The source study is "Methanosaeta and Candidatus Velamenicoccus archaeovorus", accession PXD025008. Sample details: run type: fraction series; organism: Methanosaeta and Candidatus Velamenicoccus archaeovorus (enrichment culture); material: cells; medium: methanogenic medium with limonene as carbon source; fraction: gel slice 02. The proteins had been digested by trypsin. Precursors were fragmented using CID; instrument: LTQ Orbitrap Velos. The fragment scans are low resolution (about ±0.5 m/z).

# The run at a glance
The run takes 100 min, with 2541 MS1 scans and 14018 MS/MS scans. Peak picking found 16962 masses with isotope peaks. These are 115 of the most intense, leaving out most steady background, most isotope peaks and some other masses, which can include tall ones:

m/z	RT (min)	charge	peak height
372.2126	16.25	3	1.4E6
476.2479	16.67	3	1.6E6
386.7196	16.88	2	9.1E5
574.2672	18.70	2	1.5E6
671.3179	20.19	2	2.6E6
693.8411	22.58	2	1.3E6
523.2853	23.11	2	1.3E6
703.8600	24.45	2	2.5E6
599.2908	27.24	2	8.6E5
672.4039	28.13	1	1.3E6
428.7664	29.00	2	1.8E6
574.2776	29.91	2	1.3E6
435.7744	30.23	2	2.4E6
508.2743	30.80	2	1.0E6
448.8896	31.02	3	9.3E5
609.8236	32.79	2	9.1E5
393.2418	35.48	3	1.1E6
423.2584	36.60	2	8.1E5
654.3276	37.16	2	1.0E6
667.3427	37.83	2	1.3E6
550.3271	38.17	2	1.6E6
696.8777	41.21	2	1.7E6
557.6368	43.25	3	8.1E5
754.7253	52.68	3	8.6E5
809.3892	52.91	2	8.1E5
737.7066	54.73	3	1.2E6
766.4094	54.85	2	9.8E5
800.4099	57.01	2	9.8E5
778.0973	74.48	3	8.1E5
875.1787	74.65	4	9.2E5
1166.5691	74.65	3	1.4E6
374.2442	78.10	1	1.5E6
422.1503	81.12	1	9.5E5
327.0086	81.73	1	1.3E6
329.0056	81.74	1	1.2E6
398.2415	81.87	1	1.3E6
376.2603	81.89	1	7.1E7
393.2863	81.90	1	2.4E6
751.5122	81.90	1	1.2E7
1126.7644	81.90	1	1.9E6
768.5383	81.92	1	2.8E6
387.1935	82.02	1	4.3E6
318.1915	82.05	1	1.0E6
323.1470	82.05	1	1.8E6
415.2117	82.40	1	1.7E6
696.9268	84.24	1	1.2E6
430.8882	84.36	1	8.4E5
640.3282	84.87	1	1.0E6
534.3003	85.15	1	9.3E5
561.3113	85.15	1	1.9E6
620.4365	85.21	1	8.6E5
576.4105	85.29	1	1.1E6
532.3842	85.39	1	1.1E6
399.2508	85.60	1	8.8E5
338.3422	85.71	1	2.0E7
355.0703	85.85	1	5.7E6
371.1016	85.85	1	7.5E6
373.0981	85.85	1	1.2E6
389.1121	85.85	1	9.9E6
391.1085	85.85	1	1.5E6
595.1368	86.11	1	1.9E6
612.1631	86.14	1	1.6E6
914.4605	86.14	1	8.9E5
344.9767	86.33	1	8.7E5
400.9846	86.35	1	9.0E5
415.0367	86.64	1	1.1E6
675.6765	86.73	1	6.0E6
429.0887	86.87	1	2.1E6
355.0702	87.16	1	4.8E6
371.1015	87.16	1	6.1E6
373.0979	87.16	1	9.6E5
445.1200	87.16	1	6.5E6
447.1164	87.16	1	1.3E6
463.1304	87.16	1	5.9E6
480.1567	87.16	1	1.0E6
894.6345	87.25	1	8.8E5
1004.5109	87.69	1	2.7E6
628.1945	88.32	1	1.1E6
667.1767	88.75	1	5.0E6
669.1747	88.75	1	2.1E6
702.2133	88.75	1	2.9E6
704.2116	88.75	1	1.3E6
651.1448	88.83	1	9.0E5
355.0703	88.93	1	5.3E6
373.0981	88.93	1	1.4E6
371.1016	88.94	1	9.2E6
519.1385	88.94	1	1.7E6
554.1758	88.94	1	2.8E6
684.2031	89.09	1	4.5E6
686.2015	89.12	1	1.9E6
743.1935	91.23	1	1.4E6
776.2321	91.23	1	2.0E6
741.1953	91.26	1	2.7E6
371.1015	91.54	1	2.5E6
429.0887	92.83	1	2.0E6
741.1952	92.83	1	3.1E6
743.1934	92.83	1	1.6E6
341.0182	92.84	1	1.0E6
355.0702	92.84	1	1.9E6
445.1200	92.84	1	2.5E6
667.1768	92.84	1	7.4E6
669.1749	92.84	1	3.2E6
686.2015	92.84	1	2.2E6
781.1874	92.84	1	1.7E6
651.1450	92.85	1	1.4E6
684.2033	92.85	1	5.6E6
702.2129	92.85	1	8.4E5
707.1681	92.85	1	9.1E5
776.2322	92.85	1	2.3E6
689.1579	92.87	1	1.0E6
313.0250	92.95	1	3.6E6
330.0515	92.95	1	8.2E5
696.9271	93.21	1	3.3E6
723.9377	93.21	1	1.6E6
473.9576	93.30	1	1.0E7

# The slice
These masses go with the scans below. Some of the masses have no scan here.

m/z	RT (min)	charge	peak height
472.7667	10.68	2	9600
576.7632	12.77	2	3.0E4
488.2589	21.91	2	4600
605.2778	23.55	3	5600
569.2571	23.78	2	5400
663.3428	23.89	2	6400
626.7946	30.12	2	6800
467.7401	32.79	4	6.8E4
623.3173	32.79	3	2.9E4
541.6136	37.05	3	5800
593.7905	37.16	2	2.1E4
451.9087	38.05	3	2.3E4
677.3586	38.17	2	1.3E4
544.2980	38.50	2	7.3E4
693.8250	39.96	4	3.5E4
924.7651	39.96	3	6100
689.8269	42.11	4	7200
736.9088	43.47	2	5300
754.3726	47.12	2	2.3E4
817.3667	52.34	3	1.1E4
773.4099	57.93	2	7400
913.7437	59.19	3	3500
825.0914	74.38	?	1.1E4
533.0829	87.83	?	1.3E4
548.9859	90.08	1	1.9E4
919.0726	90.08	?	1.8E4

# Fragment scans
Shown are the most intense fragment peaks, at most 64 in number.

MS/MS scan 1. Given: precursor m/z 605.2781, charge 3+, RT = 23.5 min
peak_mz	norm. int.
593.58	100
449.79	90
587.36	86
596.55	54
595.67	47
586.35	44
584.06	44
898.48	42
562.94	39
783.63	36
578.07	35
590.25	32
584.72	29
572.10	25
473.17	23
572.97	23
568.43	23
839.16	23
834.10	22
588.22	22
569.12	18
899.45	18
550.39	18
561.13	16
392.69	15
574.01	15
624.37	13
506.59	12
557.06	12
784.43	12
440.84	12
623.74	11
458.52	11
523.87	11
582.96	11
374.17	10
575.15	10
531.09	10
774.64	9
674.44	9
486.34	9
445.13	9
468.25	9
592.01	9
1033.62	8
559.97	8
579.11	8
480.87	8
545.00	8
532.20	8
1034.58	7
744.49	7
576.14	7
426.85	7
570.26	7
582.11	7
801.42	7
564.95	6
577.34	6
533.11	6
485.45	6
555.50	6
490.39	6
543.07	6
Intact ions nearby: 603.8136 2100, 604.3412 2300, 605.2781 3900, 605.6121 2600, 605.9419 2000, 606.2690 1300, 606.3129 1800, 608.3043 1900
Assignments: no ion series assigned
Matches: unidentified

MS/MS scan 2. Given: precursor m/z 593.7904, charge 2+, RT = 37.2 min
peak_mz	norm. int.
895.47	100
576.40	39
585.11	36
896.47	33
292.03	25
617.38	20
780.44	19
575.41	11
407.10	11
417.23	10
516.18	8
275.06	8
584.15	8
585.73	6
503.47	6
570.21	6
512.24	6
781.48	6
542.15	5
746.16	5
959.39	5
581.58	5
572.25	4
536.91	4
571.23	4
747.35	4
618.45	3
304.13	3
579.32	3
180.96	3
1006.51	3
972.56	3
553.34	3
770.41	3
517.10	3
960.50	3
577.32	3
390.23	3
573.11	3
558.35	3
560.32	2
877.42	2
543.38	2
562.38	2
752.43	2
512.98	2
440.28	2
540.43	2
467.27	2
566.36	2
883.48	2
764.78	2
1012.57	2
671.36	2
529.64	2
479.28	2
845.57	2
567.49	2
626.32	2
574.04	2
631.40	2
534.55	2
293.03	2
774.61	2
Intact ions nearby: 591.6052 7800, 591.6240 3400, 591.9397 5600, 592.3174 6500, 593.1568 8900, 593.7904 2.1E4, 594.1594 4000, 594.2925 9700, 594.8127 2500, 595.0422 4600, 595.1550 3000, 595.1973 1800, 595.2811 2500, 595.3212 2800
Assignments:
y7: 895.47
prec-H2O^2: 585.11
y7 iso1: 896.47
b2: 292.03
y5: 617.38
y6: 780.44
b3: 407.10
y3: 417.23
y4: 516.18
b2-NH3: 275.06
b4: 570.21
y8^2: 512.24
y6 iso1: 781.48
y5 iso1: 618.45
y2: 304.13
y8-NH3: 1006.51
b6: 770.41
y4 iso1: 517.10
b3-NH3: 390.23
y7-H2O: 877.42
b7: 883.48
Matches:
#1 YQDYTVLER - 0.99

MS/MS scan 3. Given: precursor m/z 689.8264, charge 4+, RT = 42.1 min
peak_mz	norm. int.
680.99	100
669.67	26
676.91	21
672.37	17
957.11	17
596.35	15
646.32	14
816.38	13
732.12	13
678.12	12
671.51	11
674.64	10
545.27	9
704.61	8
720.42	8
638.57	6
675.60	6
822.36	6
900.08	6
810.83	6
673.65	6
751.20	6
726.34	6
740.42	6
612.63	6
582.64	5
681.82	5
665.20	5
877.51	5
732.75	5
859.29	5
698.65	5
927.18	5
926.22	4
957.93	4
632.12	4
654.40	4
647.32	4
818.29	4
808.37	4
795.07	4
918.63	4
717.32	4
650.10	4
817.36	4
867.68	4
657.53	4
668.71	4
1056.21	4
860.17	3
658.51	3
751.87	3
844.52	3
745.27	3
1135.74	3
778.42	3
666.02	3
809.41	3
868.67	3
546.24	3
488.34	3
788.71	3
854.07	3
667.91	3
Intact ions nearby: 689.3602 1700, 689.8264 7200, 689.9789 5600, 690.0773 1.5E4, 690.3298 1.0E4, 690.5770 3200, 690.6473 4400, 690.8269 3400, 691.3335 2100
Assignments:
b15^2: 957.11
y6: 646.32
y12^2: 674.64
y5: 545.27
b17^3: 704.61
y6 iso1: 647.32
y8: 844.52
b6: 778.42
y5 iso1: 546.24
y4: 488.34
Matches:
#1 YEDIKENITM(+15.99)REEMNPTTGIAER - 0.55
#2 YEDIKENITMREEM(+15.99)NPTTGIAER - 0.40
The peaks do not settle the modification site.

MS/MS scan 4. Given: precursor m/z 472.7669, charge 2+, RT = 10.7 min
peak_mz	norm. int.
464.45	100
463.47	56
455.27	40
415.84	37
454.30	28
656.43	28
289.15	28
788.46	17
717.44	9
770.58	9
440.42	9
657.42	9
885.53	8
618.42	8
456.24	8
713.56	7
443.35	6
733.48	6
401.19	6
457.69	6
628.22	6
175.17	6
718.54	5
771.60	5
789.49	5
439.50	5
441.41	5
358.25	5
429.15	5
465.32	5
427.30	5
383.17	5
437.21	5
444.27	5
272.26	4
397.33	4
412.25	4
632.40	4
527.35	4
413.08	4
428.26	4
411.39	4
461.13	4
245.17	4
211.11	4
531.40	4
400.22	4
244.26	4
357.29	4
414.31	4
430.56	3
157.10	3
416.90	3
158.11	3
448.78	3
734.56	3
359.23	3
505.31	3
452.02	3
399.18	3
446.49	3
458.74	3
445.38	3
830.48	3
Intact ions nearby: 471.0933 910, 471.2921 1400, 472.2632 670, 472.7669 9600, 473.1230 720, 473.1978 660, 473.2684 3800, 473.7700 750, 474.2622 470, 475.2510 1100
Assignments:
prec-H2O^2: 463.47
b6: 656.43
y3: 289.15
y8: 788.46
y7: 717.44
b8: 770.58
b4: 440.42
b6 iso1: 657.42
y6: 618.42
b7: 713.56
y4-NH3: 401.19
y1: 175.17
y7 iso1: 718.54
y8 iso1: 789.49
y3-NH3: 272.26
b5: 527.35
b2-NH3: 211.11
y4-H2O: 400.22
y5: 505.31
Matches:
#1 RAVLSEGGR - 0.99

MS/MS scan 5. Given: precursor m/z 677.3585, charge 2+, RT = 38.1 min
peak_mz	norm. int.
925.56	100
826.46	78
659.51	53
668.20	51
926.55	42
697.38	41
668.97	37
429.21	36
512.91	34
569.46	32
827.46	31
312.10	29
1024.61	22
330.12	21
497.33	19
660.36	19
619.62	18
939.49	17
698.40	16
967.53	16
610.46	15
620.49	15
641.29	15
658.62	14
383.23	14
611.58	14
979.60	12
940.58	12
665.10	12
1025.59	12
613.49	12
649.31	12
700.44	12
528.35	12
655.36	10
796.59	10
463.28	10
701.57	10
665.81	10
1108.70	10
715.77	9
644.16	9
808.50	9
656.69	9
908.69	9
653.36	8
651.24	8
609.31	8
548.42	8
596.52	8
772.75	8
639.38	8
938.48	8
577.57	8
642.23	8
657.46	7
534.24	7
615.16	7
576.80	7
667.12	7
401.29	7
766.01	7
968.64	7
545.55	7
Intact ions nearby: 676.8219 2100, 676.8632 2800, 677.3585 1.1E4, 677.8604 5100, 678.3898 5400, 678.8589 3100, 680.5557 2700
Assignments:
y8: 925.56
y7: 826.46
prec-H2O^2: 668.20
y8 iso1: 926.55
y6: 697.38
b4: 429.21
y9^2: 512.91
y10^2: 569.46
y7 iso1: 827.46
b3-H2O: 312.10
y9: 1024.61
b3: 330.12
y4: 497.33
y6 iso1: 698.40
y5: 610.46
y3: 383.23
y9 iso1: 1025.59
b5: 528.35
y8^2: 463.28
b10: 1108.70
b6-H2O: 639.38
a4: 401.29
Matches:
#1 DTLVVESLNHAR - 0.99

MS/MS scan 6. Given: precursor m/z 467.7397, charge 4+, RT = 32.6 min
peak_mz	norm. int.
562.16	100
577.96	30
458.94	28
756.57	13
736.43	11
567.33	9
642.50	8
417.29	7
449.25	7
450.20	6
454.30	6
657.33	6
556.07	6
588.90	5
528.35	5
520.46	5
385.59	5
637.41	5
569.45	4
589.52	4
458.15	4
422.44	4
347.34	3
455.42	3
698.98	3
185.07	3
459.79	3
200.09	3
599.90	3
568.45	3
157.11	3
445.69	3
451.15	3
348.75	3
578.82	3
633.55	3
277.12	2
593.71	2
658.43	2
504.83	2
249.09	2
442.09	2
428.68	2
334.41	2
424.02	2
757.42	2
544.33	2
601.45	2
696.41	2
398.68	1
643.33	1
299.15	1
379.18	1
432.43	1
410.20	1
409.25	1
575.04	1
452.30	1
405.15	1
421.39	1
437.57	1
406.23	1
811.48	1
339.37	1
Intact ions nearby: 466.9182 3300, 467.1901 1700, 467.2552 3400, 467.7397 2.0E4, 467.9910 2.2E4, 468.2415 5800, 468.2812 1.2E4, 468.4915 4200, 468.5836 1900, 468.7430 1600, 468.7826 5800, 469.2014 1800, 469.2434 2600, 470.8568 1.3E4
Assignments:
y15^3: 562.16
y10^2: 577.96
y13^2: 756.57
b6-H2O: 567.33
y11^2: 642.50
y9^2: 520.46
y12^2: 698.98
b2: 185.07
b6-H2O iso1: 568.45
a2: 157.11
Matches:
#1 ALTADLEDNEEAKHIAK - 0.99

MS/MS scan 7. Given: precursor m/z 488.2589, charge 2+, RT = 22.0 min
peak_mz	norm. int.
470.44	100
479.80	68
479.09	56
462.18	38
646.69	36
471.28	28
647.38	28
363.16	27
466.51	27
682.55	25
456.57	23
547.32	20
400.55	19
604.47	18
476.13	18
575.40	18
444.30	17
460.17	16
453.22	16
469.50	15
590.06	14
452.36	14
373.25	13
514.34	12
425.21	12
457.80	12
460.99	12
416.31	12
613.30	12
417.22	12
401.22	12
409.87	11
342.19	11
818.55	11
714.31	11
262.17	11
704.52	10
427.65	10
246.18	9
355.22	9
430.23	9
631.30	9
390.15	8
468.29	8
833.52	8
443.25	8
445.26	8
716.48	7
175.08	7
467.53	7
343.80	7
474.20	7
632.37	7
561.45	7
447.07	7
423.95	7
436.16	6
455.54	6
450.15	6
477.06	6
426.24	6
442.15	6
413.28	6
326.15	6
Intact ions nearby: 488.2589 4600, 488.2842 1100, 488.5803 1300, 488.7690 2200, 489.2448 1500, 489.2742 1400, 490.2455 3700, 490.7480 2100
Assignments:
prec-H2O^2: 479.09
y4: 462.18
y3: 363.16
y5: 575.40
b5: 514.34
b6: 613.30
b4: 401.22
b7: 714.31
y2: 262.17
y6: 704.52
y7: 833.52
y1: 175.08
Matches:
#1 AAEELVTSR - 0.99

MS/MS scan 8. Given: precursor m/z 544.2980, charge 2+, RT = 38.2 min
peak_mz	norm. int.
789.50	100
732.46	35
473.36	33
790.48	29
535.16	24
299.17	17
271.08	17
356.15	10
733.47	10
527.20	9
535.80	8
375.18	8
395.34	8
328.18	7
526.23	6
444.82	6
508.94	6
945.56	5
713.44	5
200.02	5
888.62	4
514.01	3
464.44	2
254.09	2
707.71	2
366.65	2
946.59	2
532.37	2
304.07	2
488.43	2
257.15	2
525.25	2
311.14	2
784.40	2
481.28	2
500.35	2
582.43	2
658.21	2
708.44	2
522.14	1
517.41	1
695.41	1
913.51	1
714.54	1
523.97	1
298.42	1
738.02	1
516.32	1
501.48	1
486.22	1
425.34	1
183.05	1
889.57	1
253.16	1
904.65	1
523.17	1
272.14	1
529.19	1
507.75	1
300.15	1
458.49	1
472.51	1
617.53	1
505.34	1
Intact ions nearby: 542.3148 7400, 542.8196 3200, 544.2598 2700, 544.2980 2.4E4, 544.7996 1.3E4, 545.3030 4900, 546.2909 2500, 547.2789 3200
Assignments:
y7: 789.50
y6: 732.46
y9^2: 473.36
y7 iso1: 790.48
prec-H2O^2: 535.16
b4: 299.17
a4: 271.08
b5: 356.15
y6 iso1: 733.47
y3: 375.18
y7^2: 395.34
a5: 328.18
y8^2: 444.82
y10^2: 508.94
y9: 945.56
b8: 713.44
b3: 200.02
y8: 888.62
y9-H2O^2: 464.44
y6^2: 366.65
y9 iso1: 946.59
b8 iso1: 714.54
y8 iso1: 889.57
Matches:
#1 AAGVGPFIAER - 0.99

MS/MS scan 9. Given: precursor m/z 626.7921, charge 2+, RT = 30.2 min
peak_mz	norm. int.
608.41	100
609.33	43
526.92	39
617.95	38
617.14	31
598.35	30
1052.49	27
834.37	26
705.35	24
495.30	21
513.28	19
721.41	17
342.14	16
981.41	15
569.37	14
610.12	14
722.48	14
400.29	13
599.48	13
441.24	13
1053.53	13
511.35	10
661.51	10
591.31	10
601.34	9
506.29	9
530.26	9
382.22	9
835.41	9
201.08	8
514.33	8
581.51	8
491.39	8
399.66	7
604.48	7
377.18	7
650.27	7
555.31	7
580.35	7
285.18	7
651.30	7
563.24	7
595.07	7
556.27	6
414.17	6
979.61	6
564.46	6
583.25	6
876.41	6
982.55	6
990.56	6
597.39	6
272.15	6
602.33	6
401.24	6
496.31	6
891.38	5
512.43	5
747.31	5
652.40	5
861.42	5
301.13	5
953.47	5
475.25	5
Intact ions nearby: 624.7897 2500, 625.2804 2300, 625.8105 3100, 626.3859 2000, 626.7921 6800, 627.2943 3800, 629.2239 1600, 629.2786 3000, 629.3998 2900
Assignments:
y9^2: 526.92
prec-H2O^2: 617.95
y9: 1052.49
y7: 834.37
y6: 705.35
y8: 981.41
y9 iso1: 1053.53
a6: 591.31
b6-H2O: 601.34
y4: 506.29
b5-H2O: 530.26
y7 iso1: 835.41
b2: 201.08
y8^2: 491.39
y3: 377.18
y10^2: 583.25
b8: 876.41
y8 iso1: 982.55
b7: 747.31
Matches:
#1 SIAFEAQESDR - 0.95

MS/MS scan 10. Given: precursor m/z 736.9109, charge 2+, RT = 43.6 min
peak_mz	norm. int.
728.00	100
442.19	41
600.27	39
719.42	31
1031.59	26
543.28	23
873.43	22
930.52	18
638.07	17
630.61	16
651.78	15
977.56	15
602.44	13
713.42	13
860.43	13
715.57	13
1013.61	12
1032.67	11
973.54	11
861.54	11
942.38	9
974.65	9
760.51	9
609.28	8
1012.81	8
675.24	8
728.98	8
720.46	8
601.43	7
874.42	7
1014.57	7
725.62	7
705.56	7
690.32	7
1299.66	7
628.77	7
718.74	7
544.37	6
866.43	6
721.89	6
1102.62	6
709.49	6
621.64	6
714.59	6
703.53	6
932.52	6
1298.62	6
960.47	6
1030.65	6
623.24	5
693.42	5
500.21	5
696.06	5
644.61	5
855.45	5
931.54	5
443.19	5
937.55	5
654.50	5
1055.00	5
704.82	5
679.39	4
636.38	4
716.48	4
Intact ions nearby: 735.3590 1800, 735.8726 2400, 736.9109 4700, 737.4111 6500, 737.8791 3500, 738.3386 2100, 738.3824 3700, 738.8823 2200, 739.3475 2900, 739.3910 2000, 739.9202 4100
Assignments:
prec-H2O^2: 728.00
y4: 442.19
y6: 600.27
b10: 1031.59
y5: 543.28
b8: 873.43
b9: 930.52
y12^2: 638.07
y11^2: 602.44
y7: 713.42
y8: 860.43
b10 iso1: 1032.67
y9: 973.54
b7: 760.51
y6 iso1: 601.43
b8 iso1: 874.42
y5 iso1: 544.37
y10: 1102.62
y7 iso1: 714.59
b13: 1298.62
b5: 500.21
b8-H2O: 855.45
b9 iso1: 931.54
y4 iso1: 443.19
Matches:
#1 VVATEIM(+15.99)IGTPAVR - 0.99

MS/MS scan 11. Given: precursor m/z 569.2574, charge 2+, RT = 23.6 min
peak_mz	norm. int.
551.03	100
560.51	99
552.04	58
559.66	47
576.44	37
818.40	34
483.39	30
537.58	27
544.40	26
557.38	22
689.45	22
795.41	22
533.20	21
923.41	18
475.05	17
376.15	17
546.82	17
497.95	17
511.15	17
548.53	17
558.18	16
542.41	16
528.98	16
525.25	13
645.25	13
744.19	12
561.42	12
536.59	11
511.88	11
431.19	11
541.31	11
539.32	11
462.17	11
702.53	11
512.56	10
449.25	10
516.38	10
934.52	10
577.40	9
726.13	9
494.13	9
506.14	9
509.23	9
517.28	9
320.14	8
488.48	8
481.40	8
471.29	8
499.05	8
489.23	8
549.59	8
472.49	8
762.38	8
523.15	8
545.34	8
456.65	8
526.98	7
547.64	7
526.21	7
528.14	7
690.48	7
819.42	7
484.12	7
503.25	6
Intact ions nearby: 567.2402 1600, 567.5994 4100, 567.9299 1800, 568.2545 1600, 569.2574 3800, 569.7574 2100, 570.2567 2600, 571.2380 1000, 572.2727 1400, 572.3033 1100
Assignments:
prec-H2O^2: 560.51
y6: 576.44
y8: 818.40
y9^2: 483.39
y7: 689.45
y5: 475.05
y4: 376.15
b6-H2O: 645.25
y10^2: 511.88
b4-H2O: 431.19
b4: 449.25
b9: 934.52
y6 iso1: 577.40
b3: 320.14
b7: 762.38
y7 iso1: 690.48
y8 iso1: 819.42
Matches:
#1 DGM(+15.99)EITVDGGK - 0.99

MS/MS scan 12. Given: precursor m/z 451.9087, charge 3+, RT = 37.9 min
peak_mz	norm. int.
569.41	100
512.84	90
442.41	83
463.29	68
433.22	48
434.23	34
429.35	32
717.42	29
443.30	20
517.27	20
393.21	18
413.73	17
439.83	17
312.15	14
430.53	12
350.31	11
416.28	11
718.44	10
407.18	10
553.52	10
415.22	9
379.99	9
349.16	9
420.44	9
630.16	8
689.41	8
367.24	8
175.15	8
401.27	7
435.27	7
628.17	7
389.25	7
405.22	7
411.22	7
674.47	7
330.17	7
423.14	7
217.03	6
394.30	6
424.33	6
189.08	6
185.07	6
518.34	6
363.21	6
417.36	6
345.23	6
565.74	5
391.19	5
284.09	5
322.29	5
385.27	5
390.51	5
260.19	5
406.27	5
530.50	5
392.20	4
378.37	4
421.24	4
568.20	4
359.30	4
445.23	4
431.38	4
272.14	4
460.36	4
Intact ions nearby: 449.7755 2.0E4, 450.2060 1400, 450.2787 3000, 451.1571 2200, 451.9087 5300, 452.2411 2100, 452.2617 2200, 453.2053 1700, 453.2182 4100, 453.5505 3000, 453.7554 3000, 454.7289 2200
The same neutral mass as scan 5, at another charge and at about the same time. Recurring here: that scan's b3, y8^2, y9^2 and y10^2.
Assignments:
y10^2: 569.41
y9^2: 512.84
y8^2: 463.29
b8^2 or b4: 429.35
y7^2 or y11^3: 413.73
b3-H2O: 312.15
y10^3: 379.99
y6^2: 349.16
b8-H2O^2: 420.44
y1: 175.15
b4-H2O: 411.22
b3: 330.17
b2: 217.03
a2: 189.08
Matches:
#1 DTLVVESLNHAR - 0.99

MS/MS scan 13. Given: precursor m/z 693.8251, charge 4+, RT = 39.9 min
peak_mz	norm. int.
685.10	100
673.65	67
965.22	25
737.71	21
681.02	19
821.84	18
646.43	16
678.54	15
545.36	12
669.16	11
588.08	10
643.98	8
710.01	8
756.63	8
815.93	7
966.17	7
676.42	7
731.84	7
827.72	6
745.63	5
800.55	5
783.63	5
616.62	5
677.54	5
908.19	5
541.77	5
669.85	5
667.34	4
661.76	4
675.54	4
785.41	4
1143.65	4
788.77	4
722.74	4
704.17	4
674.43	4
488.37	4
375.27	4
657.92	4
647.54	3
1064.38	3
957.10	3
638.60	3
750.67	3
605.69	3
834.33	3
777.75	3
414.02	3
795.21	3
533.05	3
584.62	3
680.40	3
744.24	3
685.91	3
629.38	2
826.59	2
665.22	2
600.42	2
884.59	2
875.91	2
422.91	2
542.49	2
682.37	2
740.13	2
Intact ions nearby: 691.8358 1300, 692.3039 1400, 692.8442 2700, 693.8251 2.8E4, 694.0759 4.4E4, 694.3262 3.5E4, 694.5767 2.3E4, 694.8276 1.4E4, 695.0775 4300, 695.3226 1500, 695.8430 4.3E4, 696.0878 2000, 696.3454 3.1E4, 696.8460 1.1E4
Assignments:
y12-H2O^2: 673.65
b15^2: 965.22
y6: 646.43
y5: 545.36
b15^3: 643.98
b17^3: 710.01
y4: 488.37
y3: 375.27
y6 iso1: 647.54
y15^2: 884.59
y12^2: 682.37
Matches:
#1 YEDIKENITM(+15.99)REEM(+15.99)NPTTGIAER - 0.99

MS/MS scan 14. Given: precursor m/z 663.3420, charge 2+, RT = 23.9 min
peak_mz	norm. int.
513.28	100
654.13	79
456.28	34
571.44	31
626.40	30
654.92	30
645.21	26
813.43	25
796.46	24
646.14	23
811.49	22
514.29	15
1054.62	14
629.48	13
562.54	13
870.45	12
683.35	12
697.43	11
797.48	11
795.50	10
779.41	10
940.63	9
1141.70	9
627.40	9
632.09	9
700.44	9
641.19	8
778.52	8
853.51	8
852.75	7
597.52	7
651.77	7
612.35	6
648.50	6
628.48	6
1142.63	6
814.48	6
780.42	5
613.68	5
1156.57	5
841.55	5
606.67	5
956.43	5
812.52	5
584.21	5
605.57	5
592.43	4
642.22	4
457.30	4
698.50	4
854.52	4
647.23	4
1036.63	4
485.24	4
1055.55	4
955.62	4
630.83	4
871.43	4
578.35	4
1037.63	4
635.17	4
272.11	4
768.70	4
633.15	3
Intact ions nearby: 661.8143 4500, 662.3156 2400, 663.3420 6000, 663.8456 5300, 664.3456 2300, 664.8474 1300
Assignments:
y5: 513.28
prec-H2O^2: 654.13
y4: 456.28
y11^2: 571.44
y6: 626.40
b8: 813.43
b8-NH3: 796.46
y8: 811.49
y5 iso1: 514.29
y10: 1054.62
y11-H2O^2: 562.54
b9: 870.45
b7-NH3: 683.35
y7: 697.43
b8-NH3 iso1: 797.48
b8-H2O: 795.50
y9: 940.63
y11: 1141.70
y6 iso1: 627.40
b7: 700.44
b9-NH3: 853.51
b6-NH3: 612.35
y11 iso1: 1142.63
b8 iso1: 814.48
y8 iso1: 812.52
y4 iso1: 457.30
y7 iso1: 698.50
b9-NH3 iso1: 854.52
y10 iso1: 1055.55
b9 iso1: 871.43
Matches:
#1 LASNENALGPSPR - 0.99

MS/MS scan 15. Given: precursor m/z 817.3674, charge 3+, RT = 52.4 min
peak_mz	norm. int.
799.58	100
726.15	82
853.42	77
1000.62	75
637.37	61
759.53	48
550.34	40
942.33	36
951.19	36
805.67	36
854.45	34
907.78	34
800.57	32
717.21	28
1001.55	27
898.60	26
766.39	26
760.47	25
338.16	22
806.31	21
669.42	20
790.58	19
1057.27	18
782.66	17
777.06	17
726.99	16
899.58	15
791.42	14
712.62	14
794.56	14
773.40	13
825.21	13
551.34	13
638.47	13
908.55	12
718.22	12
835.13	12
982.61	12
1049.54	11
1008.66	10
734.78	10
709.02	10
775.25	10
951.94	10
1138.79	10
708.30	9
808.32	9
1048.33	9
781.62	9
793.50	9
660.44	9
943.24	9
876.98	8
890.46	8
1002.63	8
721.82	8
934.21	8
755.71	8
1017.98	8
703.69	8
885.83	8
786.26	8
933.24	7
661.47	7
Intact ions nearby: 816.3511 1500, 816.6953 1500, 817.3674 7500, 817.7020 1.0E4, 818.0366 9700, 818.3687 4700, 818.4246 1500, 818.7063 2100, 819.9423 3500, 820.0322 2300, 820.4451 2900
Assignments: no ion series assigned
Matches: no reliable match

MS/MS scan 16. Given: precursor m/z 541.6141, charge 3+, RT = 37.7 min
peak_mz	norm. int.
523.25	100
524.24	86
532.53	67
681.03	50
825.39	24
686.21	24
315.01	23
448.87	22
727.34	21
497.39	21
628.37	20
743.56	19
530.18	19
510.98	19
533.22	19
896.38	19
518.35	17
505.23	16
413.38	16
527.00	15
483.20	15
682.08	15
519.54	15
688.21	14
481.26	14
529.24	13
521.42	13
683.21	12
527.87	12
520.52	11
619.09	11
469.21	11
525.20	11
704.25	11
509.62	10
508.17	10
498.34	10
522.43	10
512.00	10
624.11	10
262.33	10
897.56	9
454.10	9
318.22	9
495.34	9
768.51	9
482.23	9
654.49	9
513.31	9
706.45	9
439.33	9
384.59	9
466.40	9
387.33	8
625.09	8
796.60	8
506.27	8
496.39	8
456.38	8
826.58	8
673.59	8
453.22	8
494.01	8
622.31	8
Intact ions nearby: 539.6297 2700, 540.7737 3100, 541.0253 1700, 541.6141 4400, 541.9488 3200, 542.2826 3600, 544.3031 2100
Assignments:
y7: 825.39
y8^2: 448.87
b6: 727.34
b5: 628.37
y13^2: 743.56
y8: 896.38
y7^2: 413.38
y8 iso1: 897.56
y6: 768.51
y3: 387.33
y7 iso1: 826.58
Matches:
#1 HDVLYVAGDEHIVR - 0.99

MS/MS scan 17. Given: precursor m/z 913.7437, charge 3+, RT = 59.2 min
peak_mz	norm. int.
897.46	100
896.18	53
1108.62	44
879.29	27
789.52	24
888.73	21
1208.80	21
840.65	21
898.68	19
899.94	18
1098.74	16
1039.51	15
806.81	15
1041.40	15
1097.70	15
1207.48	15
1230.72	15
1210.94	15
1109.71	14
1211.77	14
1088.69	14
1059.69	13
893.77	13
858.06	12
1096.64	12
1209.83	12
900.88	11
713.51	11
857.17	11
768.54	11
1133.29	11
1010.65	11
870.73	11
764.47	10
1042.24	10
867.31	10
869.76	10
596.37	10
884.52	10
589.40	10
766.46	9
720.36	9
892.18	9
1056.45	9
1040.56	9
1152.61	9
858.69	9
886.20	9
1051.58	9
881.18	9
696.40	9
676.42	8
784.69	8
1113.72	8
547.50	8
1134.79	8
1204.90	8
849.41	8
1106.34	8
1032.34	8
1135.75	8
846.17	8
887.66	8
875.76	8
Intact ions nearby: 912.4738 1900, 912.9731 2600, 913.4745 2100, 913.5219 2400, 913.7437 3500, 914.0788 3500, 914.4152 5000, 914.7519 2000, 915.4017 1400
Assignments: no ion series assigned
Matches: not identified

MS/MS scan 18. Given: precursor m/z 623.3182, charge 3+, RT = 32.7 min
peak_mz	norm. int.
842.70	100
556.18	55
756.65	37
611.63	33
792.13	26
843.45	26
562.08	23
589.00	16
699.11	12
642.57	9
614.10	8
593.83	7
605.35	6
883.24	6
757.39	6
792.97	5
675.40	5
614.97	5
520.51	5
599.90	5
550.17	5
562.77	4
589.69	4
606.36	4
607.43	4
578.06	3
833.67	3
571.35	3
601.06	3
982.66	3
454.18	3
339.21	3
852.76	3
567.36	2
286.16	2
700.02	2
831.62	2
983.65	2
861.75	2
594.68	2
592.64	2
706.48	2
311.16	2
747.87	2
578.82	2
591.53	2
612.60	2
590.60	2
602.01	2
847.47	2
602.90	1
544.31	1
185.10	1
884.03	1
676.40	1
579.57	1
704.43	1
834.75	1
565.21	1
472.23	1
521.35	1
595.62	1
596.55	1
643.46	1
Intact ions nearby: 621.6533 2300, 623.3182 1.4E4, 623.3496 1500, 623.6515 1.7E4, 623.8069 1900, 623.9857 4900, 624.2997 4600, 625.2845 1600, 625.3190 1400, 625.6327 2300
Same neutral mass as scan 6, at another charge and at about the same time. Recurring here: that scan's y9^2, y10^2, y11^2, y12^2, y13^2 and y15^3.
Assignments:
y15^2: 842.70
y15-H2O^3: 556.18
y13^2: 756.65
y14^2: 792.13
y15^3: 562.08
y12^2: 699.11
y11^2: 642.57
y9^2: 520.51
y10^2: 578.06
b4-H2O: 339.21
b6-H2O: 567.36
b3: 286.16
Matches:
#1 ALTADLEDNEEAKHIAK - 0.99

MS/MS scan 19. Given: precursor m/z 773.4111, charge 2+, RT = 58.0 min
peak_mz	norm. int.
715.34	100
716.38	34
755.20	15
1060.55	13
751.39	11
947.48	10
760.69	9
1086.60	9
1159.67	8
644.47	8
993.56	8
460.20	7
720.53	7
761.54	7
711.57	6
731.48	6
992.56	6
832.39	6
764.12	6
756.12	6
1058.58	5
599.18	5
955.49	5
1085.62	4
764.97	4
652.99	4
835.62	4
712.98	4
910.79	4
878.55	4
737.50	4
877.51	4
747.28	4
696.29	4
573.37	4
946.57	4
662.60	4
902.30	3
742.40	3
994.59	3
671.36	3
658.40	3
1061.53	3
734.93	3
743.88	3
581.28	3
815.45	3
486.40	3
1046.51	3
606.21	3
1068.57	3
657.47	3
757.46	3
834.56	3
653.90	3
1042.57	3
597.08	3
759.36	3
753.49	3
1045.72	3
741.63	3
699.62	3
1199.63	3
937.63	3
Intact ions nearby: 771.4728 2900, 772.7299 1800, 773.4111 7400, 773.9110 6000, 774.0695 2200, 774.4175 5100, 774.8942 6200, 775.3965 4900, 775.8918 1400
Assignments:
y10: 1060.55
y9: 947.48
b11: 1086.60
y11: 1159.67
y6: 644.47
y4: 460.20
y7: 731.48
y8: 832.39
b10-H2O: 955.49
b7-H2O: 696.29
y5: 573.37
b9: 902.30
y10 iso1: 1061.53
b6-H2O: 581.28
b5: 486.40
b11-H2O: 1068.57
y10-H2O: 1042.57
b12: 1199.63
Matches:
#1 ADTVVLDTSAIIDGR - 0.99

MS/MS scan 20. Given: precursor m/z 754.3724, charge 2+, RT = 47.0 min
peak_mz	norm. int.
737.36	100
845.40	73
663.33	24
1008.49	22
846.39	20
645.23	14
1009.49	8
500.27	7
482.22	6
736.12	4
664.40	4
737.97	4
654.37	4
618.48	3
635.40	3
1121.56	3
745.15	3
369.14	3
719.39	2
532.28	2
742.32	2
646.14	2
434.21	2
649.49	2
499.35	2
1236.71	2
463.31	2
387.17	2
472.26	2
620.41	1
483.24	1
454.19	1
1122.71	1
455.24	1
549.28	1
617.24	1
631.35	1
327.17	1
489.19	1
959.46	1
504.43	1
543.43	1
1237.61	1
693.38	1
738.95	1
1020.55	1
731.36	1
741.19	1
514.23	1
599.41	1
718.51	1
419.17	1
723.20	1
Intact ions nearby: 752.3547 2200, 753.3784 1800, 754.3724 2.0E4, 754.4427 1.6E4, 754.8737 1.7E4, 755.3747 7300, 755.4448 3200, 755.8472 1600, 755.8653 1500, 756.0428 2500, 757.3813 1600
Assignments:
y8: 845.40
b6: 663.33
y9: 1008.49
y8 iso1: 846.39
b6-H2O: 645.23
y9 iso1: 1009.49
b5: 500.27
b5-H2O: 482.22
b6 iso1: 664.40
y12^2: 654.37
a6: 635.40
y10: 1121.56
b4-H2O: 369.14
y5-NH3: 532.28
b7-H2O: 742.32
b6-H2O iso1: 646.14
y4: 434.21
b5-H2O iso1: 483.24
y10 iso1: 1122.71
Matches:
#1 SLADLYPQADSATR - 0.99

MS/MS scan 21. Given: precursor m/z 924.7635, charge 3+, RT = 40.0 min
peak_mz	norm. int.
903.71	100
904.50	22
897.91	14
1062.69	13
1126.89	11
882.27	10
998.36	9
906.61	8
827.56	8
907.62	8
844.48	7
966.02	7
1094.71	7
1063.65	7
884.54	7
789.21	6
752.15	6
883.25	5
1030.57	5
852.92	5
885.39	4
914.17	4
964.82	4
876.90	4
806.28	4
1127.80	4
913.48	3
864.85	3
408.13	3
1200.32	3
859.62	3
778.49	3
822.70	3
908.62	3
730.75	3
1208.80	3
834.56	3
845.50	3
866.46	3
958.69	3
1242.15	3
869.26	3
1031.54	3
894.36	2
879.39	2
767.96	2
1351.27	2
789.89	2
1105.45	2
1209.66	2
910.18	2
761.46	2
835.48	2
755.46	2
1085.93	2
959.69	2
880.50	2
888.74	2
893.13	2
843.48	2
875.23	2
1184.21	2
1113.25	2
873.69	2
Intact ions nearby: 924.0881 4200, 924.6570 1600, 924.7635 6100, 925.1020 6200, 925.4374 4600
Assignments:
y18^2: 1062.69
y19^2: 1126.89
y17^2: 998.36
y8: 844.48
y15^2: 884.54
b3: 408.13
b6: 778.49
y8 iso1: 845.50
y9: 958.69
y9 iso1: 959.69
Matches:
#1 YEDIKENITM(+15.99)REEM(+15.99)NPTTGIAER - 0.90

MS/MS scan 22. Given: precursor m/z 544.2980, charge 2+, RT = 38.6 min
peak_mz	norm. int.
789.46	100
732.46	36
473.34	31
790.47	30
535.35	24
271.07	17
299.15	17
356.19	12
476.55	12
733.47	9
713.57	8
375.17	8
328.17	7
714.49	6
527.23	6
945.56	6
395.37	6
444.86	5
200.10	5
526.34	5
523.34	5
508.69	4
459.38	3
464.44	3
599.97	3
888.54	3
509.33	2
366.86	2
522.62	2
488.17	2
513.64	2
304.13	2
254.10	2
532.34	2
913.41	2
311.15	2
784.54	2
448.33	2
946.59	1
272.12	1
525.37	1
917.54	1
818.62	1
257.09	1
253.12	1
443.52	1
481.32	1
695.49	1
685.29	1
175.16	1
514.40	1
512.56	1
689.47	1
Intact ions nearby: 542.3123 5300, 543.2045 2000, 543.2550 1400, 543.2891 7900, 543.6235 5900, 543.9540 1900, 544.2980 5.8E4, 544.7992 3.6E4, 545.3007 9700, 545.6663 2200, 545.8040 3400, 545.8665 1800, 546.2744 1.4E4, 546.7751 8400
The same precursor as scan 8 and at about the same time. Recurring here: that scan's y6^2, y7, y7^2, y8, y8^2, y9, y9^2 and y10^2.
Assignments:
y7: 789.46
y6: 732.46
y9^2: 473.34
y7 iso1: 790.47
prec-H2O^2: 535.35
a4: 271.07
b4: 299.15
b5: 356.19
y6 iso1: 733.47
b8: 713.57
y3: 375.17
a5: 328.17
y9: 945.56
y7^2: 395.37
y8^2: 444.86
b3: 200.10
y10^2: 508.69
y8: 888.54
y6^2: 366.86
y4: 488.17
y2: 304.13
y9 iso1: 946.59
y1: 175.16
Matches:
#1 AAGVGPFIAER - 0.99

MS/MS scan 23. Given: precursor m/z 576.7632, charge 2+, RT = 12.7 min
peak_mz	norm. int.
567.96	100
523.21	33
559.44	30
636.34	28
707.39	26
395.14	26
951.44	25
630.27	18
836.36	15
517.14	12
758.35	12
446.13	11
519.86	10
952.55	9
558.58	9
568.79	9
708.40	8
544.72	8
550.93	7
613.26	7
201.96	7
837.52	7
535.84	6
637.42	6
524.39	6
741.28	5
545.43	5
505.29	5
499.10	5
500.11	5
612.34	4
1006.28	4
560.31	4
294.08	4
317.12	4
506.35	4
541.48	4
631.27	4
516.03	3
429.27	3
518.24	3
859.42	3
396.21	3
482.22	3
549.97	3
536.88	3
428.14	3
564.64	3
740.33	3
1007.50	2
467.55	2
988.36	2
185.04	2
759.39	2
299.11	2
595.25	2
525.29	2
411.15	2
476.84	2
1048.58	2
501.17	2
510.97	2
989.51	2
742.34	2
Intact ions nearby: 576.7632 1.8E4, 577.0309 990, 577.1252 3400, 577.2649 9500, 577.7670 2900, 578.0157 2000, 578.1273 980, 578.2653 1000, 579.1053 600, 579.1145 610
Assignments:
prec-H2O^2: 567.96
y4: 523.21
y5: 636.34
y6: 707.39
y3: 395.14
y8: 951.44
b6: 630.27
y7: 836.36
b5: 517.14
b7: 758.35
b4: 446.13
y9^2: 519.86
y8 iso1: 952.55
y6 iso1: 708.40
b6-NH3: 613.26
b2: 201.96
y7 iso1: 837.52
y5 iso1: 637.42
y4 iso1: 524.39
b7-NH3: 741.28
y4-H2O: 505.29
b5-H2O: 499.10
b6-H2O: 612.34
b9: 1006.28
y2: 294.08
b3: 317.12
b6 iso1: 631.27
b5 iso1: 518.24
b8: 859.42
y3 iso1: 396.21
b4-H2O: 428.14
b7-H2O: 740.33
b9-H2O: 988.36
b2-NH3: 185.04
b7 iso1: 759.39
b3-H2O: 299.11
b7-NH3 iso1: 742.34
Matches:
#1 NSDEALQTM(+15.99)K - 0.99

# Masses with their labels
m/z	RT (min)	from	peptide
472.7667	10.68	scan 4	RAVLSEGGR
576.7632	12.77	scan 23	NSDEALQTM(+15.99)K
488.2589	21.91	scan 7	AAEELVTSR
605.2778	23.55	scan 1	unknown
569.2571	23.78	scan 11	DGM(+15.99)EITVDGGK
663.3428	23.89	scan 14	LASNENALGPSPR
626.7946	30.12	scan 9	SIAFEAQESDR
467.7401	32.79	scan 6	ALTADLEDNEEAKHIAK
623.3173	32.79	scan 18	ALTADLEDNEEAKHIAK
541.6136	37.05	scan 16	HDVLYVAGDEHIVR
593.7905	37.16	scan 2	YQDYTVLER
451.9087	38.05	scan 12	DTLVVESLNHAR
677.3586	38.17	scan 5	DTLVVESLNHAR
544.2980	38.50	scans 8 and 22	AAGVGPFIAER
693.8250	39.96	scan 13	YEDIKENITM(+15.99)REEM(+15.99)NPTTGIAER
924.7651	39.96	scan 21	YEDIKENITM(+15.99)REEM(+15.99)NPTTGIAER
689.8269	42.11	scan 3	YEDIKENITM(+15.99)REEMNPTTGIAER (site uncertain)
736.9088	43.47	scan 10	VVATEIM(+15.99)IGTPAVR
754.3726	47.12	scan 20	SLADLYPQADSATR
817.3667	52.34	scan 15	unknown
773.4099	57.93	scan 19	ADTVVLDTSAIIDGR
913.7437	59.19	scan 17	unknown
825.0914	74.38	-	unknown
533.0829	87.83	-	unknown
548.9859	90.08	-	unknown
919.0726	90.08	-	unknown